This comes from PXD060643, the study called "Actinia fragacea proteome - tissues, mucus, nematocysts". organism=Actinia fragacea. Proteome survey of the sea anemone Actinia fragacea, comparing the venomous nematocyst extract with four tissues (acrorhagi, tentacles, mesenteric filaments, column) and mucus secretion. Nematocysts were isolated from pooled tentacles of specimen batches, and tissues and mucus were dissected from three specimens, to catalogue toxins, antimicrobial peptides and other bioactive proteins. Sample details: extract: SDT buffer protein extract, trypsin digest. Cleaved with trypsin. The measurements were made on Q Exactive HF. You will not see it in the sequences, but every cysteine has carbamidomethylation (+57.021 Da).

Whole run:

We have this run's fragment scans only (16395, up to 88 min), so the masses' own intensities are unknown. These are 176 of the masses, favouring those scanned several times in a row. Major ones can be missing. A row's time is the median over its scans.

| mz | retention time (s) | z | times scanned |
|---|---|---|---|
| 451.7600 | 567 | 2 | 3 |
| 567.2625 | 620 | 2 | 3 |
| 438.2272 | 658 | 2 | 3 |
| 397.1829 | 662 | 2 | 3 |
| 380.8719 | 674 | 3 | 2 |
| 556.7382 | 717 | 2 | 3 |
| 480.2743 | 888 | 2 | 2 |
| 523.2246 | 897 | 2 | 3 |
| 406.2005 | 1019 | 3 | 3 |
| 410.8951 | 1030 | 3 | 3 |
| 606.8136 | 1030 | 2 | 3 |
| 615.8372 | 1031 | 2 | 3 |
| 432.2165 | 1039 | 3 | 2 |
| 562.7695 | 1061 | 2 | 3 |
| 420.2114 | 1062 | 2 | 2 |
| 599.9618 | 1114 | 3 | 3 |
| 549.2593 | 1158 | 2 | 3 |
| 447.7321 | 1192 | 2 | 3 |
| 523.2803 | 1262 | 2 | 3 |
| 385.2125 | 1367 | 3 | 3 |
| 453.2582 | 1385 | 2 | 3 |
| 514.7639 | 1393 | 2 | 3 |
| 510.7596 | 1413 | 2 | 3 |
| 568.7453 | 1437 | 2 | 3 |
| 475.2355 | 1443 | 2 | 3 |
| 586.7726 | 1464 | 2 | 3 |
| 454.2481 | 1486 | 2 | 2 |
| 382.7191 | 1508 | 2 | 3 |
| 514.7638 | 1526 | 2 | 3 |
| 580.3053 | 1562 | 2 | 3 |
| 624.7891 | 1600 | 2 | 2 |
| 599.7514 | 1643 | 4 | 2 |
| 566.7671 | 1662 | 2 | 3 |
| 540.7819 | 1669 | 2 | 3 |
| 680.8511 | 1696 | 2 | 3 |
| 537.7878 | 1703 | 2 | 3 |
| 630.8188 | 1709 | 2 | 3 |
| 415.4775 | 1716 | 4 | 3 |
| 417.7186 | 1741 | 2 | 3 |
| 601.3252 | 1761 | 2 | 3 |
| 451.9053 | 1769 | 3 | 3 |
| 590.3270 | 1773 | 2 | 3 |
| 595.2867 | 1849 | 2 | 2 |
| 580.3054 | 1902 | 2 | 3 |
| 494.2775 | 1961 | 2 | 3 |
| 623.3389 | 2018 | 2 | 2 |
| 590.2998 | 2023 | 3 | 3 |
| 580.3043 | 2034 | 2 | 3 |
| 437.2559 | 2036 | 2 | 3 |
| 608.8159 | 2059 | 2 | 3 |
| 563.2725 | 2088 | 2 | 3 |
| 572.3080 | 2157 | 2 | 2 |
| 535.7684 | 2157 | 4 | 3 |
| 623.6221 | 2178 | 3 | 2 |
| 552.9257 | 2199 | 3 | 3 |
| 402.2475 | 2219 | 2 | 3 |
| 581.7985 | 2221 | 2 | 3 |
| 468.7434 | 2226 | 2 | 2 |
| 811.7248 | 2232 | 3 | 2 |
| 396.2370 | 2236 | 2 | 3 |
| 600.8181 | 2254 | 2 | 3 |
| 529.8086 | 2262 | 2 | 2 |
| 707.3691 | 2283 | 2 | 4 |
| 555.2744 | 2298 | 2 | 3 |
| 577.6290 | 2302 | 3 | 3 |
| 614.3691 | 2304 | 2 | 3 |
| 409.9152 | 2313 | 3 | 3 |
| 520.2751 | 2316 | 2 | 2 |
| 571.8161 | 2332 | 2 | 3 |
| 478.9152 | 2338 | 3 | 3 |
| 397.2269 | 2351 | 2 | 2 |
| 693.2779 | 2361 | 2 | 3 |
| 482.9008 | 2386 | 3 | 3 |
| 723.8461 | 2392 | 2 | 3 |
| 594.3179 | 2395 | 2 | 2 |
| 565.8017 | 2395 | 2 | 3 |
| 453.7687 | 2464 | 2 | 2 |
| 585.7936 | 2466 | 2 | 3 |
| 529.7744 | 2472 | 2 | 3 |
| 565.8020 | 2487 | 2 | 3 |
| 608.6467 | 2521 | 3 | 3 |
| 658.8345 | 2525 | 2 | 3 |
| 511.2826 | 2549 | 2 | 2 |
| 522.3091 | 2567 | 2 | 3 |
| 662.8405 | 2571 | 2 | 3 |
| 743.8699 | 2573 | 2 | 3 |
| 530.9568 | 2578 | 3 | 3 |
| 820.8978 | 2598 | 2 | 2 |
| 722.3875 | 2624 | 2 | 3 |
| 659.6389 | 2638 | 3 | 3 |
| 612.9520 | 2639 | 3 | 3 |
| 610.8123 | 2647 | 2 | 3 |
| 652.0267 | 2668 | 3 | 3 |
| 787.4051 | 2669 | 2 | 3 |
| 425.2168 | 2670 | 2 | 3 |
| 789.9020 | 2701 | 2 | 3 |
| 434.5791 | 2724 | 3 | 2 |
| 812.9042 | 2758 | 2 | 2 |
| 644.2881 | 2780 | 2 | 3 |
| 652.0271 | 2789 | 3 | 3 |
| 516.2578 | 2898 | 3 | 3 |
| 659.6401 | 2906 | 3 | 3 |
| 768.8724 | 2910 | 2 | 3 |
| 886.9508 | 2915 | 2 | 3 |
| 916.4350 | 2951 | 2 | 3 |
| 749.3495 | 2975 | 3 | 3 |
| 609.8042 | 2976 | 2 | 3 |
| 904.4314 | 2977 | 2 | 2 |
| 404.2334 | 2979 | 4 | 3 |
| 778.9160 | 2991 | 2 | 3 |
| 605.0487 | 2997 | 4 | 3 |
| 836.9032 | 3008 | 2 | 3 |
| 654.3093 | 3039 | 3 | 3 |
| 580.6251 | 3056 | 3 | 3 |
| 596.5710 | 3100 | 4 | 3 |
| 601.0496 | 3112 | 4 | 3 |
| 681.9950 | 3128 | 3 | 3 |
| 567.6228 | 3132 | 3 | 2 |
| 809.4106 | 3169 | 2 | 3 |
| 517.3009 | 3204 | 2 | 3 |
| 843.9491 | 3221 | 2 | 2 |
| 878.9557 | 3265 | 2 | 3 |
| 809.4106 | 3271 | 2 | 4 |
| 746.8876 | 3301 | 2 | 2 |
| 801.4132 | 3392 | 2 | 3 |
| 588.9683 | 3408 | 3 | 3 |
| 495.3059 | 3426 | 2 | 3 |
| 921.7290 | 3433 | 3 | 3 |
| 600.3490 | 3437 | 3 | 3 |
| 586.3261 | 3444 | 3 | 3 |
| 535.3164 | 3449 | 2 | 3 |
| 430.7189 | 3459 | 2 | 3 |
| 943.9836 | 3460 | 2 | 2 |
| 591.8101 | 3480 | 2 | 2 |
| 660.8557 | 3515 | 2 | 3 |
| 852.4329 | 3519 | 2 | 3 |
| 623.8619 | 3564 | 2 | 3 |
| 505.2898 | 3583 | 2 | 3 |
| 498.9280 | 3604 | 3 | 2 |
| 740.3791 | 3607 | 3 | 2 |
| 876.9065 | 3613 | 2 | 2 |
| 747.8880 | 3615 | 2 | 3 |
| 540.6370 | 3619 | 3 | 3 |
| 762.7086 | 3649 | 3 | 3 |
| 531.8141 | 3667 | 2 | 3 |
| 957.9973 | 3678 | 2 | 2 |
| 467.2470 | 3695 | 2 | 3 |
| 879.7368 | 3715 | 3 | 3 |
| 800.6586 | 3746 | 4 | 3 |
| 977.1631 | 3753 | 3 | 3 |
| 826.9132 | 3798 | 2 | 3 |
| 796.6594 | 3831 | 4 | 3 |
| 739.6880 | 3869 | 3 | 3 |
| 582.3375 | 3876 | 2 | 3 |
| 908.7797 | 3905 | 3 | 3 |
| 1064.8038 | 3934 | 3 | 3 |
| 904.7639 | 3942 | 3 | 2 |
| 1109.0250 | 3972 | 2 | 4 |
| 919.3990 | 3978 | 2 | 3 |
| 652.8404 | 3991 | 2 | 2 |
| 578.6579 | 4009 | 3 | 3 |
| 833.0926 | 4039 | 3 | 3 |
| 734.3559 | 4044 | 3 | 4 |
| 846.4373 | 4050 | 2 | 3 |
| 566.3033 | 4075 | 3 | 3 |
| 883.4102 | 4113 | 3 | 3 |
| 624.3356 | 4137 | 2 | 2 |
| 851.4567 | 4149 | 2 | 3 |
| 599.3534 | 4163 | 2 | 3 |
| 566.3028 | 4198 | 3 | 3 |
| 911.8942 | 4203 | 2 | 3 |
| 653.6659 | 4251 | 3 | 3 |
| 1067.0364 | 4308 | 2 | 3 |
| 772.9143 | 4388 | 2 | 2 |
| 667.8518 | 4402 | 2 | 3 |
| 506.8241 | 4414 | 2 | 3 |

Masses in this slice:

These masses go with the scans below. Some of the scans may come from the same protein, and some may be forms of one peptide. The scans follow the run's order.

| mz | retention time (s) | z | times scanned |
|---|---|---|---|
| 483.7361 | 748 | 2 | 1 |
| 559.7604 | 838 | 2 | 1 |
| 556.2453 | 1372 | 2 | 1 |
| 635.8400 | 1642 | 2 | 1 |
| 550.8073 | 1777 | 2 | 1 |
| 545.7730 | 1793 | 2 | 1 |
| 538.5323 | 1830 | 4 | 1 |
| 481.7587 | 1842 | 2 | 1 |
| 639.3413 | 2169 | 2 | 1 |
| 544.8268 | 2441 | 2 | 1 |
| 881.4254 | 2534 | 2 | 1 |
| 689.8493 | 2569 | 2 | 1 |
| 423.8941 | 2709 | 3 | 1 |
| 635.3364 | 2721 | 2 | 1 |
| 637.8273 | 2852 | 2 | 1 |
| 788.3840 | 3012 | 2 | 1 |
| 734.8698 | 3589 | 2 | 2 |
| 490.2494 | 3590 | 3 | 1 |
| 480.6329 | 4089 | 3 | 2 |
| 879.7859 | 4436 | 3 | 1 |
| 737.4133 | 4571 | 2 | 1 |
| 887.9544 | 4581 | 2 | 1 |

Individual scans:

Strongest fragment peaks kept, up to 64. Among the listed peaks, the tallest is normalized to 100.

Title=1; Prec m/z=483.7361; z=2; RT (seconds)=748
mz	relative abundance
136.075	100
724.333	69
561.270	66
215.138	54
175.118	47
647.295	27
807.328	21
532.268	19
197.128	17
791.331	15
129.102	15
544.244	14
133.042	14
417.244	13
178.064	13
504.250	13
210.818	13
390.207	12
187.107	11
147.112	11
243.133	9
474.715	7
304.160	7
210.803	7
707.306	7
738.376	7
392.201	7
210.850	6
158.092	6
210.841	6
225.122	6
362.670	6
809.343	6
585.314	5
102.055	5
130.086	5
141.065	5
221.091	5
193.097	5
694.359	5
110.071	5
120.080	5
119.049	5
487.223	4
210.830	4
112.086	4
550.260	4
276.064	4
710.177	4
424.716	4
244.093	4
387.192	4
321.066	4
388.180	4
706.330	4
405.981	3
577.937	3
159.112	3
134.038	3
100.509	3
Putative peptide: ELYGNSQR (firm, 99%)
Labelled peaks:
m/z 102.055: a1
m/z 112.086: R-NH3 immonium
m/z 136.075: Y immonium
m/z 158.092: y1-NH3
m/z 175.118: y1
m/z 193.097: internal-YG-CO
m/z 215.138: a2
m/z 221.091: internal-YG
m/z 225.122: b2-H2O
m/z 243.133: b2
m/z 362.670: y6^2
m/z 390.207: y3
m/z 487.223: y4-NH3
m/z 504.250: y4
m/z 544.244: y5-NH3
m/z 561.270: y5
m/z 706.330: y6-H2O
m/z 707.306: y6-NH3
m/z 724.333: y6

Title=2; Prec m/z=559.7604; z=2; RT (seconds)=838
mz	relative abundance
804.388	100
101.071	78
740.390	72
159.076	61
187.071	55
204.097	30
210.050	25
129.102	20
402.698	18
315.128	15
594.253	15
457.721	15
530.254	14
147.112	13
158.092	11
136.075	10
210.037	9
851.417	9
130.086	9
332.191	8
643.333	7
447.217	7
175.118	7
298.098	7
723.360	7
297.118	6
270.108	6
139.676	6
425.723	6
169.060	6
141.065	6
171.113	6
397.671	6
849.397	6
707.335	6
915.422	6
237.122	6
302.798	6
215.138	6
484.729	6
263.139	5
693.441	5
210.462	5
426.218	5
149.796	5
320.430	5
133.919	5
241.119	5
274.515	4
Putative peptide: DAQPLM[Oxidation]DNAK (firm, 99%)
Labelled peaks:
m/z 101.071: Q immonium
m/z 129.102: y1-H2O
m/z 130.086: y1-NH3
m/z 147.112: y1
m/z 159.076: a2
m/z 169.060: b2-H2O
m/z 187.071: b2
m/z 297.118: b3-H2O
m/z 315.128: b3
m/z 332.191: y3
m/z 402.698: y7^2
m/z 447.217: y4
m/z 457.721: y8-H2O^2
m/z 530.254: y5-CH4SO
m/z 594.253: y5
m/z 707.335: y6
m/z 740.390: y7-CH4SO
m/z 804.388: y7
m/z 915.422: y8-NH3

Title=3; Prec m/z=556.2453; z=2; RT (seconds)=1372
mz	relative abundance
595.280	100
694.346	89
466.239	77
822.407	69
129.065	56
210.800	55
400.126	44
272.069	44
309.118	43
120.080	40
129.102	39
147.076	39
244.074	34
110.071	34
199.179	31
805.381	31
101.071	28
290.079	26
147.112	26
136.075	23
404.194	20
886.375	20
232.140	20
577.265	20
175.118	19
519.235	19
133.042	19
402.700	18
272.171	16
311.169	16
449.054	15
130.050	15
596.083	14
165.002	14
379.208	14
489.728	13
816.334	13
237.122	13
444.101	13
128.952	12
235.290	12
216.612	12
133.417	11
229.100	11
Putative peptide: ECQVESFGR (firm, 99%)
Labelled peaks:
m/z 101.071: Q immonium
m/z 120.080: F immonium
m/z 133.042: C(cam) immonium
m/z 175.118: y1
m/z 232.140: y2
m/z 272.069: b2-H2O
m/z 290.079: b2
m/z 379.208: y3
m/z 400.126: b3-H2O
m/z 402.700: y7-H2O^2
m/z 466.239: y4
m/z 577.265: y5-H2O
m/z 595.280: y5
m/z 694.346: y6
m/z 805.381: y7-NH3
m/z 822.407: y7

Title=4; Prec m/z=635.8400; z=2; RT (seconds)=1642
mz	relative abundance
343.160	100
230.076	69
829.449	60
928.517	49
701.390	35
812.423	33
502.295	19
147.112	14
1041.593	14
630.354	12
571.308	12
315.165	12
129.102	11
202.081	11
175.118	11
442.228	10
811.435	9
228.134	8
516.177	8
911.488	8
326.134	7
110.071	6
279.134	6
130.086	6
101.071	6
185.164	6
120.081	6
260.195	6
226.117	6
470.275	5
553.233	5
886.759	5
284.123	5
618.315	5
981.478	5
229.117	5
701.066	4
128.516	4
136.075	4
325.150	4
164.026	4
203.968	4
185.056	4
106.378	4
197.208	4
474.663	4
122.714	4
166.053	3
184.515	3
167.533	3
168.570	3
Putative peptide: NDLVQAQNQLK (firm, 99%)
Labelled peaks:
m/z 101.071: Q immonium
m/z 129.102: y1-H2O
m/z 130.086: y1-NH3
m/z 147.112: y1
m/z 202.081: a2
m/z 228.134: internal-VQ
m/z 229.117: internal-DL
m/z 230.076: b2
m/z 260.195: y2
m/z 315.165: a3
m/z 325.150: b3-H2O
m/z 326.134: b3-NH3
m/z 343.160: b3
m/z 442.228: b4
m/z 502.295: y4
m/z 630.354: y5
m/z 701.390: y6
m/z 812.423: y7-NH3
m/z 829.449: y7
m/z 911.488: y8-NH3
m/z 928.517: y8
m/z 1041.593: y9

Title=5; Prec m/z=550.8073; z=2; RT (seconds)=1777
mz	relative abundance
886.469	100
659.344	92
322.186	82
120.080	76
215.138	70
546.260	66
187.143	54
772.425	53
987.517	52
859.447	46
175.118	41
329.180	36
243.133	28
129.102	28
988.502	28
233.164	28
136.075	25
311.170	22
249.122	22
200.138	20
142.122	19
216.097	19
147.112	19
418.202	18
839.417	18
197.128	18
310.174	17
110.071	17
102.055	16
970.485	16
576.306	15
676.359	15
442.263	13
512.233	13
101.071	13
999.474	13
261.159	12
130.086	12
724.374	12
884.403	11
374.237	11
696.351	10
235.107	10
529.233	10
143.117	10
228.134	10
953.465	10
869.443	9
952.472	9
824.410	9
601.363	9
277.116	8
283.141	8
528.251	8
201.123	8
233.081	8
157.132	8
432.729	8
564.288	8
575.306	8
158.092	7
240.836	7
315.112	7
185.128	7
Putative peptide: ITNLLQNER (firm, 99%)
Labelled peaks:
m/z 101.071: Q immonium
m/z 102.055: E immonium
m/z 158.092: y1-NH3
m/z 175.118: y1
m/z 187.143: a2
m/z 197.128: b2-H2O
m/z 200.138: internal-NL-CO
m/z 215.138: b2
m/z 216.097: internal-TN
m/z 228.134: internal-NL
m/z 311.170: b3-H2O
m/z 329.180: b3
m/z 418.202: y3
m/z 442.263: b4
m/z 528.251: y4-H2O
m/z 529.233: y4-NH3
m/z 546.260: y4
m/z 659.344: y5
m/z 772.425: y6
m/z 869.443: y7-NH3
m/z 886.469: y7
m/z 970.485: y8-NH3
m/z 987.517: y8

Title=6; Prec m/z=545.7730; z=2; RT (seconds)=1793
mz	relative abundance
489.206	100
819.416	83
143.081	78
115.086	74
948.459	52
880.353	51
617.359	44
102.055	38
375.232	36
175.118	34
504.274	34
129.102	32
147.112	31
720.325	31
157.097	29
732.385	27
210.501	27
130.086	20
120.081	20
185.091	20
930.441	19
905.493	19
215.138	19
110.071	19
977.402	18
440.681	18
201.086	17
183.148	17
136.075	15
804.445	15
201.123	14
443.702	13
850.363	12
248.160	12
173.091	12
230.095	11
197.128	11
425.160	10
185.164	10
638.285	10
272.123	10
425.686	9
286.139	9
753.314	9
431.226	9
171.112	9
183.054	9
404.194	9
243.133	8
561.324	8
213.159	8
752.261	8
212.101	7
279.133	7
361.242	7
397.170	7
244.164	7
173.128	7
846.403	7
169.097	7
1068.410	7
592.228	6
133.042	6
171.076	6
Putative peptide: AAESDLESLR (firm, 99%)
Labelled peaks:
m/z 102.055: E immonium
m/z 115.086: a2
m/z 143.081: b2
m/z 175.118: y1
m/z 272.123: b3
m/z 375.232: y3
m/z 504.274: y4
m/z 617.359: y5
m/z 732.385: y6
m/z 819.416: y7
m/z 930.441: y8-H2O
m/z 948.459: y8

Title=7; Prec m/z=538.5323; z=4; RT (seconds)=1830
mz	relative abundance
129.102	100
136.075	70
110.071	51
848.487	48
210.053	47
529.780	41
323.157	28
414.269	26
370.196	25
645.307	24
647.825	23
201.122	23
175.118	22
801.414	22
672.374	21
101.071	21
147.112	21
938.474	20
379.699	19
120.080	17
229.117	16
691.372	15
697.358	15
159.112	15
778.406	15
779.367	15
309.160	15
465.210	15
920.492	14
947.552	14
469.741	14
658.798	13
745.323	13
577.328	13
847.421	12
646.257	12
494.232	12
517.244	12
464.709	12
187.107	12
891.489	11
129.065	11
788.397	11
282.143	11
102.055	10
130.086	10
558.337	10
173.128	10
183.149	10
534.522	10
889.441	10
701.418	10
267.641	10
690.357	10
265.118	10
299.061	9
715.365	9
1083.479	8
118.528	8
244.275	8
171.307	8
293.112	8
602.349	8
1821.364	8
Putative peptide: HIHEQLVDLQHENAALQR (firm, 99%)
Labelled peaks:
m/z 101.071: Q immonium
m/z 102.055: E immonium
m/z 110.071: H immonium
m/z 175.118: y1
m/z 323.157: b5^2
m/z 370.196: b3-H2O
m/z 379.699: b6^2
m/z 469.741: y8^2
m/z 494.232: internal-DLQH
m/z 517.244: b4
m/z 558.337: y5
m/z 645.307: b5
m/z 647.825: y11^2
m/z 672.374: y6
m/z 697.358: y12^2
m/z 801.414: y7
m/z 938.474: y8

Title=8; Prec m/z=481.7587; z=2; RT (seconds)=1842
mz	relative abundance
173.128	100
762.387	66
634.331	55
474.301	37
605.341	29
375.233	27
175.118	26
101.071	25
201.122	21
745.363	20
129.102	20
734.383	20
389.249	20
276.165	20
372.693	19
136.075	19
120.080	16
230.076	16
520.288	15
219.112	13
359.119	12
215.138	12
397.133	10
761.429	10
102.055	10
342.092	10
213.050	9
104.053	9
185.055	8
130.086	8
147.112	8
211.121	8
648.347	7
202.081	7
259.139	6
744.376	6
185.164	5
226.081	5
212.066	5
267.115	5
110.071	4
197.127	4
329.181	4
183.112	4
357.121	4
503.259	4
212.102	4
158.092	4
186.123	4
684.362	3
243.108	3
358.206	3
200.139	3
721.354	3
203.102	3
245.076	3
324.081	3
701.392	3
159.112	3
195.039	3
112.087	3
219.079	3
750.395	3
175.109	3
Putative peptide: SLQNMITR (firm, 99%)
Labelled peaks:
m/z 101.071: Q immonium
m/z 104.053: M immonium
m/z 112.087: R-NH3 immonium
m/z 158.092: y1-NH3
m/z 173.128: a2
m/z 175.118: y1
m/z 183.112: b2-H2O
m/z 197.127: internal-IT-H2O
m/z 201.122: b2
m/z 215.138: internal-IT
m/z 243.108: internal-QN
m/z 259.139: y2-NH3
m/z 276.165: y2
m/z 329.181: b3
m/z 372.693: y6-H2O^2
m/z 389.249: y3
m/z 503.259: y4-NH3
m/z 520.288: y4
m/z 634.331: y5
m/z 744.376: y6-H2O
m/z 745.363: y6-NH3
m/z 762.387: y6

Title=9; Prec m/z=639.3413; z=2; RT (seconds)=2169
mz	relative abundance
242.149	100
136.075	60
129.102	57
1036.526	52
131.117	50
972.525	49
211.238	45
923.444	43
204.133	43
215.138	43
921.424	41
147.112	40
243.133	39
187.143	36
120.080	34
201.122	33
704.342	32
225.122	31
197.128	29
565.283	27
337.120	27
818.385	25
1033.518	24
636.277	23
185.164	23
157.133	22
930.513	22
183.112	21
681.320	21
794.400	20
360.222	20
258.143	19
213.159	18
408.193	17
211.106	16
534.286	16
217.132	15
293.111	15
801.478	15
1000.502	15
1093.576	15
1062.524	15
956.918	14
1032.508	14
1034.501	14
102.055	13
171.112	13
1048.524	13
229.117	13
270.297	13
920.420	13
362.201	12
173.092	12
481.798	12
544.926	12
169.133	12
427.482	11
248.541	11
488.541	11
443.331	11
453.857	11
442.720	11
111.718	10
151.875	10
Putative peptide: LQLELM[Oxidation]TASQK (firm, 99%)
Labelled peaks:
m/z 102.055: E immonium
m/z 129.102: y1-H2O
m/z 147.112: y1
m/z 225.122: b2-NH3
m/z 242.149: b2
m/z 258.143: y2-NH3
m/z 362.201: y3
m/z 534.286: y5
m/z 681.320: y6
m/z 794.400: y7
m/z 923.444: y8
m/z 972.525: y9-CH4SO
m/z 1036.526: y9

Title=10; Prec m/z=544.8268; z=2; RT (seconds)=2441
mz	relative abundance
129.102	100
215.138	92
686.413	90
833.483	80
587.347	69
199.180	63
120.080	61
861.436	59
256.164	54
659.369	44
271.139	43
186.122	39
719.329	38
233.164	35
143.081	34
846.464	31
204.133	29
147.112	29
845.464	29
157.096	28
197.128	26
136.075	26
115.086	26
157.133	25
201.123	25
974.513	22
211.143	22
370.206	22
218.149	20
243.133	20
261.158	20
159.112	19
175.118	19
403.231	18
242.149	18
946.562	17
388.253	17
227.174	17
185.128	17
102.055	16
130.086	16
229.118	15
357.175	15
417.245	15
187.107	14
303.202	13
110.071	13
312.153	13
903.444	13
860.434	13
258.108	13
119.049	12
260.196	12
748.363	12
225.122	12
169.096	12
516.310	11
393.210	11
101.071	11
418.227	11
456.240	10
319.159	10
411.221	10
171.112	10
Putative peptide: AALFVAQAVAK (firm, 99%)
Labelled peaks:
m/z 101.071: Q immonium
m/z 115.086: a2
m/z 120.080: F immonium
m/z 129.102: y1-H2O
m/z 130.086: y1-NH3
m/z 143.081: b2
m/z 147.112: y1
m/z 201.123: y2-NH3
m/z 218.149: y2
m/z 242.149: internal-AVA
m/z 256.164: b3
m/z 271.139: internal-AQA
m/z 370.206: internal-VAQA
m/z 388.253: y4
m/z 403.231: b4
m/z 417.245: y8^2
m/z 516.310: y5
m/z 587.347: y6
m/z 686.413: y7
m/z 833.483: y8
m/z 946.562: y9

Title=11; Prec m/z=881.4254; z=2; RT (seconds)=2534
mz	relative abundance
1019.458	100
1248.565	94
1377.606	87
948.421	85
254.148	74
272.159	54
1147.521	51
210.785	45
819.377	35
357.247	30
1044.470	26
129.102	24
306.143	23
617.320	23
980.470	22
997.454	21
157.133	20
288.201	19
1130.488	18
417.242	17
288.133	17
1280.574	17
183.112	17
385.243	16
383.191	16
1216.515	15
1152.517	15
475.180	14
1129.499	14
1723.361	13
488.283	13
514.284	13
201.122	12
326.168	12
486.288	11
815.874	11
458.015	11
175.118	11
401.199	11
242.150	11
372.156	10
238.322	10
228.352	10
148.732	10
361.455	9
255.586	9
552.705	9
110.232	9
Putative peptide: LSAIETQAESDEAEIR (firm, 99%)
Labelled peaks:
m/z 175.118: y1
m/z 183.112: b2-H2O
m/z 201.122: b2
m/z 254.148: b3-H2O
m/z 272.159: b3
m/z 288.201: y2
m/z 357.247: a4
m/z 385.243: b4
m/z 401.199: internal-SAIE
m/z 417.242: y3
m/z 486.288: a5
m/z 488.283: y4
m/z 514.284: b5
m/z 617.320: y5
m/z 815.874: y15-H2O^2
m/z 819.377: y7
m/z 948.421: y8
m/z 1019.458: y9
m/z 1129.499: y10-H2O
m/z 1130.488: y10-NH3
m/z 1147.521: y10
m/z 1248.565: y11
m/z 1377.606: y12

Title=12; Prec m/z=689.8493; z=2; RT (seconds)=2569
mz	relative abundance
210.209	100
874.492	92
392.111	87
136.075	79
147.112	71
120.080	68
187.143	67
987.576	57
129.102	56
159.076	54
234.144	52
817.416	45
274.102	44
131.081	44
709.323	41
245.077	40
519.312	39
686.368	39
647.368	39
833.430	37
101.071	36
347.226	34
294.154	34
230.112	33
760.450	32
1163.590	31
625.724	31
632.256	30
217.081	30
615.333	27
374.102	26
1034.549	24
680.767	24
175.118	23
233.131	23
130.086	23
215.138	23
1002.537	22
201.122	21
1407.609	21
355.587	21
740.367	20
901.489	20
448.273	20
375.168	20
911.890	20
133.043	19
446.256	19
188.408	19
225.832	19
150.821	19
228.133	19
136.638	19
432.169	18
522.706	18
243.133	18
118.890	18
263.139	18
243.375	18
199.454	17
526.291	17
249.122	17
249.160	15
Putative peptide: DEM[Oxidation]INLQATISK (firm, 99%)
Labelled peaks:
m/z 101.071: Q immonium
m/z 129.102: y1-H2O
m/z 130.086: y1-NH3
m/z 147.112: y1
m/z 217.081: a2
m/z 234.144: y2
m/z 245.077: b2
m/z 347.226: y3
m/z 374.102: b3-H2O
m/z 375.168: internal-M[Oxidation]IN
m/z 392.111: b3
m/z 448.273: y4
m/z 519.312: y5
m/z 647.368: y6
m/z 760.450: y7
m/z 874.492: y8
m/z 987.576: y9

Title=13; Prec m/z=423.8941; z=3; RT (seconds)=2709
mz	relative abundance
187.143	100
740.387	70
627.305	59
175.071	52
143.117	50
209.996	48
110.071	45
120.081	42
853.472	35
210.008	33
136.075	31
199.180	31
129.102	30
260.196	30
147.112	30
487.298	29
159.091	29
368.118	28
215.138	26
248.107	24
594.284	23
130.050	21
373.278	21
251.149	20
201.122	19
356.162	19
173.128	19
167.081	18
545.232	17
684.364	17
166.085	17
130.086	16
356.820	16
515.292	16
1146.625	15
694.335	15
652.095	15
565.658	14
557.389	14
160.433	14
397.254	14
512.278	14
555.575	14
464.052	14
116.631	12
Putative peptide: DSLTLIDDHLK (firm, 99%)
Labelled peaks:
m/z 110.071: H immonium
m/z 129.102: y1-H2O
m/z 130.086: y1-NH3
m/z 147.112: y1
m/z 175.071: a2
m/z 260.196: y2
m/z 368.118: internal-DDH
m/z 397.254: y3
m/z 512.278: y4
m/z 627.305: y5
m/z 740.387: y6
m/z 853.472: y7

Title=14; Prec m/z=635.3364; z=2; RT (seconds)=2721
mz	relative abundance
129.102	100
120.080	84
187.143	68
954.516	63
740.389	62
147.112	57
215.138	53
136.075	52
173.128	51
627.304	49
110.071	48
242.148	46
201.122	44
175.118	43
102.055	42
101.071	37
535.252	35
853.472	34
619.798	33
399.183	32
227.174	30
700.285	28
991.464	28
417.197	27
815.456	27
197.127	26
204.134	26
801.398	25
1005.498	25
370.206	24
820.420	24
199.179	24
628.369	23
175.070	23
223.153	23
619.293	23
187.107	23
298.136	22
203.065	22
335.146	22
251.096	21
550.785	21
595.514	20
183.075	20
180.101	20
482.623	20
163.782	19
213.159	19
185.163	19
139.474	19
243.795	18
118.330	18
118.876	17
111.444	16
The same neutral mass as scan 13, in a different charge state and at about the same time. Shared peaks include that scan's y1, y5, y6 and y7.
Putative peptide: DSLTLIDDHLK (firm, 99%)
Labelled peaks:
m/z 110.071: H immonium
m/z 129.102: y1-H2O
m/z 147.112: y1
m/z 175.070: a2
m/z 203.065: b2
m/z 298.136: b3-H2O
m/z 399.183: b4-H2O
m/z 417.197: b4
m/z 627.304: y5
m/z 740.389: y6
m/z 853.472: y7
m/z 954.516: y8

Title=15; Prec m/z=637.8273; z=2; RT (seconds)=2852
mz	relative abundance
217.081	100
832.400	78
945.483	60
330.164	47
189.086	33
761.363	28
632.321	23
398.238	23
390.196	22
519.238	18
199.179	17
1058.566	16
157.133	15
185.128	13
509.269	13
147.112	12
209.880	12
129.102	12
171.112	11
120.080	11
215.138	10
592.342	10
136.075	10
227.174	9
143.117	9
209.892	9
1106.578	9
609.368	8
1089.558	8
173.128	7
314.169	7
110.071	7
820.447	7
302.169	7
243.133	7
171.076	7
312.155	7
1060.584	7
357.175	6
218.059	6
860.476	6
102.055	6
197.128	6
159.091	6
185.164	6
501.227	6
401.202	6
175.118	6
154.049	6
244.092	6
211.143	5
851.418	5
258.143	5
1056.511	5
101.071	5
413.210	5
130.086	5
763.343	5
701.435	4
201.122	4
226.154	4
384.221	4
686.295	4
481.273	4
Putative peptide: SEILAELENEK (firm, 99%)
Labelled peaks:
m/z 102.055: E immonium
m/z 129.102: y1-H2O
m/z 130.086: y1-NH3
m/z 147.112: y1
m/z 157.133: internal-LA-CO
m/z 185.128: internal-LA
m/z 189.086: a2
m/z 199.179: internal-IL-CO
m/z 215.138: internal-EI-CO
m/z 217.081: b2
m/z 227.174: internal-IL
m/z 243.133: internal-EI
m/z 244.092: internal-EN
m/z 258.143: y2-H2O
m/z 302.169: a3
m/z 312.155: b3-H2O
m/z 314.169: internal-LAE
m/z 330.164: b3
m/z 357.175: internal-LEN
m/z 390.196: y3
m/z 501.227: y4-H2O
m/z 519.238: y4
m/z 632.321: y5
m/z 761.363: y6
m/z 832.400: y7
m/z 945.483: y8
m/z 1058.566: y9

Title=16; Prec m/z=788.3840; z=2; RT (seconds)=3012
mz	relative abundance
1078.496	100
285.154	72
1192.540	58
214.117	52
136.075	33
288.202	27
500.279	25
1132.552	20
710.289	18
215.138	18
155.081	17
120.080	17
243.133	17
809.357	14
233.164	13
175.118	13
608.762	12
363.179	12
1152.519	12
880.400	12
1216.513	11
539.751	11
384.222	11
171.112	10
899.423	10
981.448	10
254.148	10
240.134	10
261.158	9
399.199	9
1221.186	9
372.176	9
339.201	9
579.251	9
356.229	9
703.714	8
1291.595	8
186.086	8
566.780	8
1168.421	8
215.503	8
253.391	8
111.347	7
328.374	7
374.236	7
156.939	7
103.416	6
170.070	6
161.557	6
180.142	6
Putative peptide: VNAVNPTAVMTDMGR (firm, 99%)
Labelled peaks:
m/z 171.112: internal-AV
m/z 175.118: y1
m/z 186.086: internal-NA
m/z 214.117: b2
m/z 285.154: b3
m/z 356.229: a4
m/z 363.179: y3
m/z 384.222: b4
m/z 399.199: internal-NAVN
m/z 539.751: y10^2
m/z 579.251: y5
m/z 710.289: y6
m/z 809.357: y7
m/z 880.400: y8
m/z 981.448: y9
m/z 1078.496: y10
m/z 1192.540: y11
m/z 1291.595: y12

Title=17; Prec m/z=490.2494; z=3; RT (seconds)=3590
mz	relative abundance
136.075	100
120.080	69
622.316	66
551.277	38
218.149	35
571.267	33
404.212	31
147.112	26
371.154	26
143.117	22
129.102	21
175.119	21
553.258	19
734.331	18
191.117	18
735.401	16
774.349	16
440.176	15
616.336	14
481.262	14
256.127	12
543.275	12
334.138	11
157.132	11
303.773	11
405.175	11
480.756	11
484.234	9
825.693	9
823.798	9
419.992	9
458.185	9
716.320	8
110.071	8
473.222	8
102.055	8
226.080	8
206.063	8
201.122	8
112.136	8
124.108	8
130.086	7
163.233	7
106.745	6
Putative peptide: SPASDLYIAFGEAK (firm, 99%)
Labelled peaks:
m/z 102.055: E immonium
m/z 120.080: F immonium
m/z 129.102: y1-H2O
m/z 130.086: y1-NH3
m/z 136.075: Y immonium
m/z 147.112: y1
m/z 201.122: y2-NH3
m/z 218.149: y2
m/z 256.127: b3
m/z 334.138: internal-FGE
m/z 371.154: internal-PASD
m/z 404.212: y4
m/z 405.175: internal-AFGE
m/z 440.176: b5-H2O
m/z 458.185: b5
m/z 484.234: internal-PASDL
m/z 543.275: a6
m/z 551.277: y5
m/z 553.258: b6-H2O
m/z 571.267: b6
m/z 622.316: y6
m/z 716.320: b7-H2O
m/z 734.331: b7
m/z 735.401: y7

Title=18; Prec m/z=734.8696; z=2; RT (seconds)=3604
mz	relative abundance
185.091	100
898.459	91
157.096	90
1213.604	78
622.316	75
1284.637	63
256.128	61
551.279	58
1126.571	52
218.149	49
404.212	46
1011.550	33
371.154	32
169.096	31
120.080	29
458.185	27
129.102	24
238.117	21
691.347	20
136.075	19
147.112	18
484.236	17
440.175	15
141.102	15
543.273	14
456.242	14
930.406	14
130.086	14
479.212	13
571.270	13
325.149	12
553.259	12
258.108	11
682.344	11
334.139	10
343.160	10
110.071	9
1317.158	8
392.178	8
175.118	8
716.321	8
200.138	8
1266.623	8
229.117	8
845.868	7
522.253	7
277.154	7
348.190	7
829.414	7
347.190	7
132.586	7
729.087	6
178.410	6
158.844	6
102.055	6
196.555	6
The same neutral mass as scan 17, at another charge and at about the same time. Shared peaks include that scan's b3, b5, b6, y1, y2, y4, y5 and y6.
Putative peptide: SPASDLYIAFGEAK (firm, 99%)
Labelled peaks:
m/z 102.055: E immonium
m/z 120.080: F immonium
m/z 129.102: y1-H2O
m/z 130.086: y1-NH3
m/z 136.075: Y immonium
m/z 141.102: internal-PA-CO
m/z 147.112: y1
m/z 157.096: a2
m/z 169.096: internal-PA
m/z 185.091: b2
m/z 200.138: y2-H2O
m/z 218.149: y2
m/z 229.117: internal-DL
m/z 238.117: b3-H2O
m/z 256.128: b3
m/z 258.108: internal-GEA
m/z 277.154: internal-LY
m/z 325.149: b4-H2O
m/z 334.139: internal-FGE
m/z 343.160: b4
m/z 347.190: y3
m/z 348.190: internal-YIA
m/z 371.154: internal-PASD
m/z 392.178: internal-DLY
m/z 404.212: y4
m/z 440.175: b5-H2O
m/z 458.185: b5
m/z 479.212: internal-SDLY
m/z 484.236: internal-PASDL
m/z 543.273: a6
m/z 551.279: y5
m/z 553.259: b6-H2O
m/z 571.270: b6
m/z 622.316: y6
m/z 682.344: y13-H2O^2
m/z 691.347: y13^2
m/z 716.321: b7-H2O
m/z 898.459: y8
m/z 1011.550: y9
m/z 1126.571: y10
m/z 1213.604: y11
m/z 1266.623: y12-H2O
m/z 1284.637: y12

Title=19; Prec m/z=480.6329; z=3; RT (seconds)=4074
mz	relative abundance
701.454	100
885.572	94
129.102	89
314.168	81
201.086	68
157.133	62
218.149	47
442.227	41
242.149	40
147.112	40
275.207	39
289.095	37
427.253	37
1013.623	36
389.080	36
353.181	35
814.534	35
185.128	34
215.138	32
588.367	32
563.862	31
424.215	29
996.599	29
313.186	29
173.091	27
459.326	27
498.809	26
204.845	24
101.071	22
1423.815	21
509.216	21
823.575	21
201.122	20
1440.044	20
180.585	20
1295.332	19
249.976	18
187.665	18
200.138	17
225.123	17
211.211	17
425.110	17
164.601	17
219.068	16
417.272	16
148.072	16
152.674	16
Putative peptide: IAELQALIEALKK (firm, 99%)
Labelled peaks:
m/z 101.071: Q immonium
m/z 129.102: y1-H2O
m/z 147.112: y1
m/z 157.133: a2
m/z 173.091: internal-AE-CO
m/z 185.128: b2
m/z 201.086: internal-AE
m/z 242.149: internal-LQ
m/z 275.207: y2
m/z 313.186: internal-LQA
m/z 314.168: b3
m/z 427.253: b4
m/z 442.227: internal-AELQ
m/z 459.326: y4
m/z 498.809: y9-NH3^2
m/z 563.862: y10^2
m/z 588.367: y5
m/z 701.454: y6
m/z 814.534: y7
m/z 885.572: y8
m/z 996.599: y9-NH3
m/z 1013.623: y9

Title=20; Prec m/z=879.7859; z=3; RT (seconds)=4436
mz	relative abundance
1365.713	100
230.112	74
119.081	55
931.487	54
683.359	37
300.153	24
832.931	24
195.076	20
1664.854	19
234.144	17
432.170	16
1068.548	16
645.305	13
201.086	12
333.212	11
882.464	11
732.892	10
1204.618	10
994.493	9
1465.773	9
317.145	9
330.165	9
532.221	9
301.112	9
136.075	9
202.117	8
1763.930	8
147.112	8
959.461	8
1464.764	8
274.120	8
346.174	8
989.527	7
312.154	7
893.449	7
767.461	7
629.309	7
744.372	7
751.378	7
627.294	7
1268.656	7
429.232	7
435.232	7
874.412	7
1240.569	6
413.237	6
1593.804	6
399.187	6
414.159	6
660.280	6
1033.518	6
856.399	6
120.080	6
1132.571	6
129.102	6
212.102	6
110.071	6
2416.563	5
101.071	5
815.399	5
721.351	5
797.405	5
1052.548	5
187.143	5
Putative peptide: TQSDLDTLVAEVPSIHPLCLDVSK (firm, 99%)
Labelled peaks:
m/z 101.071: Q immonium
m/z 110.071: H immonium
m/z 129.102: y1-H2O
m/z 147.112: y1
m/z 201.086: internal-AE
m/z 202.117: a2
m/z 212.102: b2-H2O
m/z 230.112: b2
m/z 234.144: y2
m/z 274.120: internal-LC
m/z 300.153: internal-VAE
m/z 312.154: internal-LDT-H2O
m/z 317.145: b3
m/z 330.165: internal-LDT
m/z 333.212: y3
m/z 413.237: internal-LVAE
m/z 414.159: b4-H2O
m/z 429.232: internal-DTLV
m/z 432.170: b4
m/z 435.232: internal-PSIH
m/z 660.280: b6
m/z 683.359: y12^2
m/z 721.351: y6
m/z 732.892: y13^2
m/z 797.405: y14^2
m/z 832.931: y15^2
m/z 856.399: b8-H2O
m/z 874.412: b8
m/z 882.464: y16^2
m/z 893.449: b17-H2O^2
m/z 931.487: y8
m/z 989.527: y18^2
m/z 1068.548: y9
m/z 1204.618: y22^2
m/z 1268.656: y11
m/z 1365.713: y12
m/z 1464.764: y13
m/z 1465.773: y13 M+1
m/z 1593.804: y14
m/z 1664.854: y15
m/z 1763.930: y16

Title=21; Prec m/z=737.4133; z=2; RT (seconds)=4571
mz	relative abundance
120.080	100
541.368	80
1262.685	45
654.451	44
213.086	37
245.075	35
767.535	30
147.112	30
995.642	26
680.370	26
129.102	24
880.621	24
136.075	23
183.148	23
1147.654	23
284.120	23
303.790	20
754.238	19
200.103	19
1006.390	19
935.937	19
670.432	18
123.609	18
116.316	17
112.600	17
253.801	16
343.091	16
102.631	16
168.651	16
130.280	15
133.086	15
Putative peptide: EDFSDLILPALLK (firm, 99%)
Labelled peaks:
m/z 120.080: F immonium
m/z 129.102: y1-H2O
m/z 147.112: y1
m/z 245.075: b2
m/z 541.368: y5
m/z 654.451: y6
m/z 767.535: y7
m/z 880.621: y8
m/z 995.642: y9

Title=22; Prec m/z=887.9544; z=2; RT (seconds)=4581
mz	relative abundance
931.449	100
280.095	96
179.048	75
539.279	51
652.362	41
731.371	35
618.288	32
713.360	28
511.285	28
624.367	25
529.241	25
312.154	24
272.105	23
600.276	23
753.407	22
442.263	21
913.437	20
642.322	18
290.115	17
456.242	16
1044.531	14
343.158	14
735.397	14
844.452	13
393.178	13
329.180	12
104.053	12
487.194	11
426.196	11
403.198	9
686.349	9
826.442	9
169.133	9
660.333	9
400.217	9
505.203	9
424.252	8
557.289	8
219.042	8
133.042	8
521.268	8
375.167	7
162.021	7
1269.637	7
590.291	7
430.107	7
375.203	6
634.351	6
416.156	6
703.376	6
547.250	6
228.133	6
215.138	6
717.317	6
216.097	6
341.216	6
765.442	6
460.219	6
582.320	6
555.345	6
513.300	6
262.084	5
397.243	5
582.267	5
Putative peptide: ASMISGALLPVDGGLLTC (firm, 98%)
Labelled peaks:
m/z 104.053: M immonium
m/z 133.042: C(cam) immonium
m/z 179.048: y1
m/z 215.138: internal-LT
m/z 216.097: internal-SGA
m/z 228.133: internal-GGL
m/z 262.084: y2-H2O
m/z 272.105: b3-H2O
m/z 280.095: y2
m/z 290.115: b3
m/z 312.154: internal-PVD
m/z 329.180: internal-ISGA
m/z 341.216: internal-GGLL
m/z 343.158: internal-DGGL
m/z 375.167: y3-H2O
m/z 375.203: a4
m/z 393.178: y3
m/z 403.198: b4
m/z 426.196: internal-PVDGG
m/z 529.241: b6-H2O
m/z 539.279: internal-PVDGGL
m/z 547.250: b6
m/z 590.291: a7
m/z 600.276: b7-H2O
m/z 618.288: b7
m/z 703.376: a8
m/z 713.360: b8-H2O
m/z 717.317: y7-H2O
m/z 731.371: b8
m/z 826.442: b9-H2O
m/z 844.452: b9
m/z 913.437: y9-H2O
m/z 931.449: y9
m/z 1044.531: y10
m/z 1269.637: b14

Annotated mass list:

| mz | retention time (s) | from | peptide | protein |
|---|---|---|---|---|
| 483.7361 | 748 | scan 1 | ELYGNSQR | Major antigen-like (A0A6P8IMP2) |
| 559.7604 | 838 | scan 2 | DAQPLM[Oxidation]DNAK | Tubulin polymerization-promoting protein family member 2-like (A0A6P8I5G1) |
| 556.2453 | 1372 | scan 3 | ECQVESFGR | Major antigen-like (A0A6P8IMP2) |
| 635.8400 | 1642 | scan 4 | NDLVQAQNQLK | Major antigen-like (A0A6P8IMP2) |
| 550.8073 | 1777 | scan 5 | ITNLLQNER | Major antigen-like (A0A6P8IMP2) |
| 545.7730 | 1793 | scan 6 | AAESDLESLR | Major antigen-like (A0A6P8IMP2) |
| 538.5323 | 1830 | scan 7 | HIHEQLVDLQHENAALQR | Major antigen-like (A0A6P8IMP2) |
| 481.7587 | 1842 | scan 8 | SLQNMITR | Major antigen-like (A0A6P8IMP2) |
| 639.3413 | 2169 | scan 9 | LQLELM[Oxidation]TASQK | Major antigen-like (A0A6P8IMP2) |
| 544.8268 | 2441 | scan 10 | AALFVAQAVAK | D-erythrulose reductase-like (A0A6P8J5K9) |
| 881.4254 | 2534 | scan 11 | LSAIETQAESDEAEIR | Major antigen-like (A0A6P8IMP2) |
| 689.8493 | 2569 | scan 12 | DEM[Oxidation]INLQATISK | Major antigen-like (A0A6P8IMP2) |
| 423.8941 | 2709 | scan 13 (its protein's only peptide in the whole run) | DSLTLIDDHLK | Beta-lactamase-like 1 (A0A6P8HVZ4) (rests on one peptide) |
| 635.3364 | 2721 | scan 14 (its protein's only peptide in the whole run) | DSLTLIDDHLK | Beta-lactamase-like 1 (A0A6P8HVZ4) (rests on one peptide) |
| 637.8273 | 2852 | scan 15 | SEILAELENEK | Major antigen-like (A0A6P8IMP2) |
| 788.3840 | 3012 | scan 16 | VNAVNPTAVMTDMGR | D-erythrulose reductase-like (A0A6P8J5K9) |
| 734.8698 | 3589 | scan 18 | SPASDLYIAFGEAK | Nascent polypeptide-associated complex subunit alpha-like (A0A6P8ICY4) |
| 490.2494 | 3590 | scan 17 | SPASDLYIAFGEAK | Nascent polypeptide-associated complex subunit alpha-like (A0A6P8ICY4) |
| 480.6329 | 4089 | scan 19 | IAELQALIEALKK | Major antigen-like (A0A6P8IMP2) |
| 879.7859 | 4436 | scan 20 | TQSDLDTLVAEVPSIHPLCLDVSK | D-erythrulose reductase-like (A0A6P8J5K9) |
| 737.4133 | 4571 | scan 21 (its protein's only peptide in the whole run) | EDFSDLILPALLK | EIF-2-alpha kinase activator GCN1-like (A0A6P8H2I4) (rests on one peptide) |
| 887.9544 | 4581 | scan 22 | ASMISGALLPVDGGLLTC | D-erythrulose reductase-like (A0A6P8J5K9) |

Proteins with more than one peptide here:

- Scans 1, 3, 4, 5, 6, 7, 8, 9, 11, 12, 15 and 19: 12 peptides of Major antigen-like (LOC116302483, A0A6P8IMP2, Actinia tenebrosa). These scans cover residues 282-289, 403-411, 522-530, 533-543, 1022-1031, 1123-1133, 1269-1286, 1316-1331, 1855-1867, 1970-1980, 2157-2164 and 2611-2622 of its 3012 residues.
- Scans 10, 16, 20 and 22: 4 peptides of D-erythrulose reductase-like (LOC116308642, A0A6P8J5K9, Actinia tenebrosa). These scans cover residues 40-63, 110-120, 174-188 and 227-244 of its 244 residues.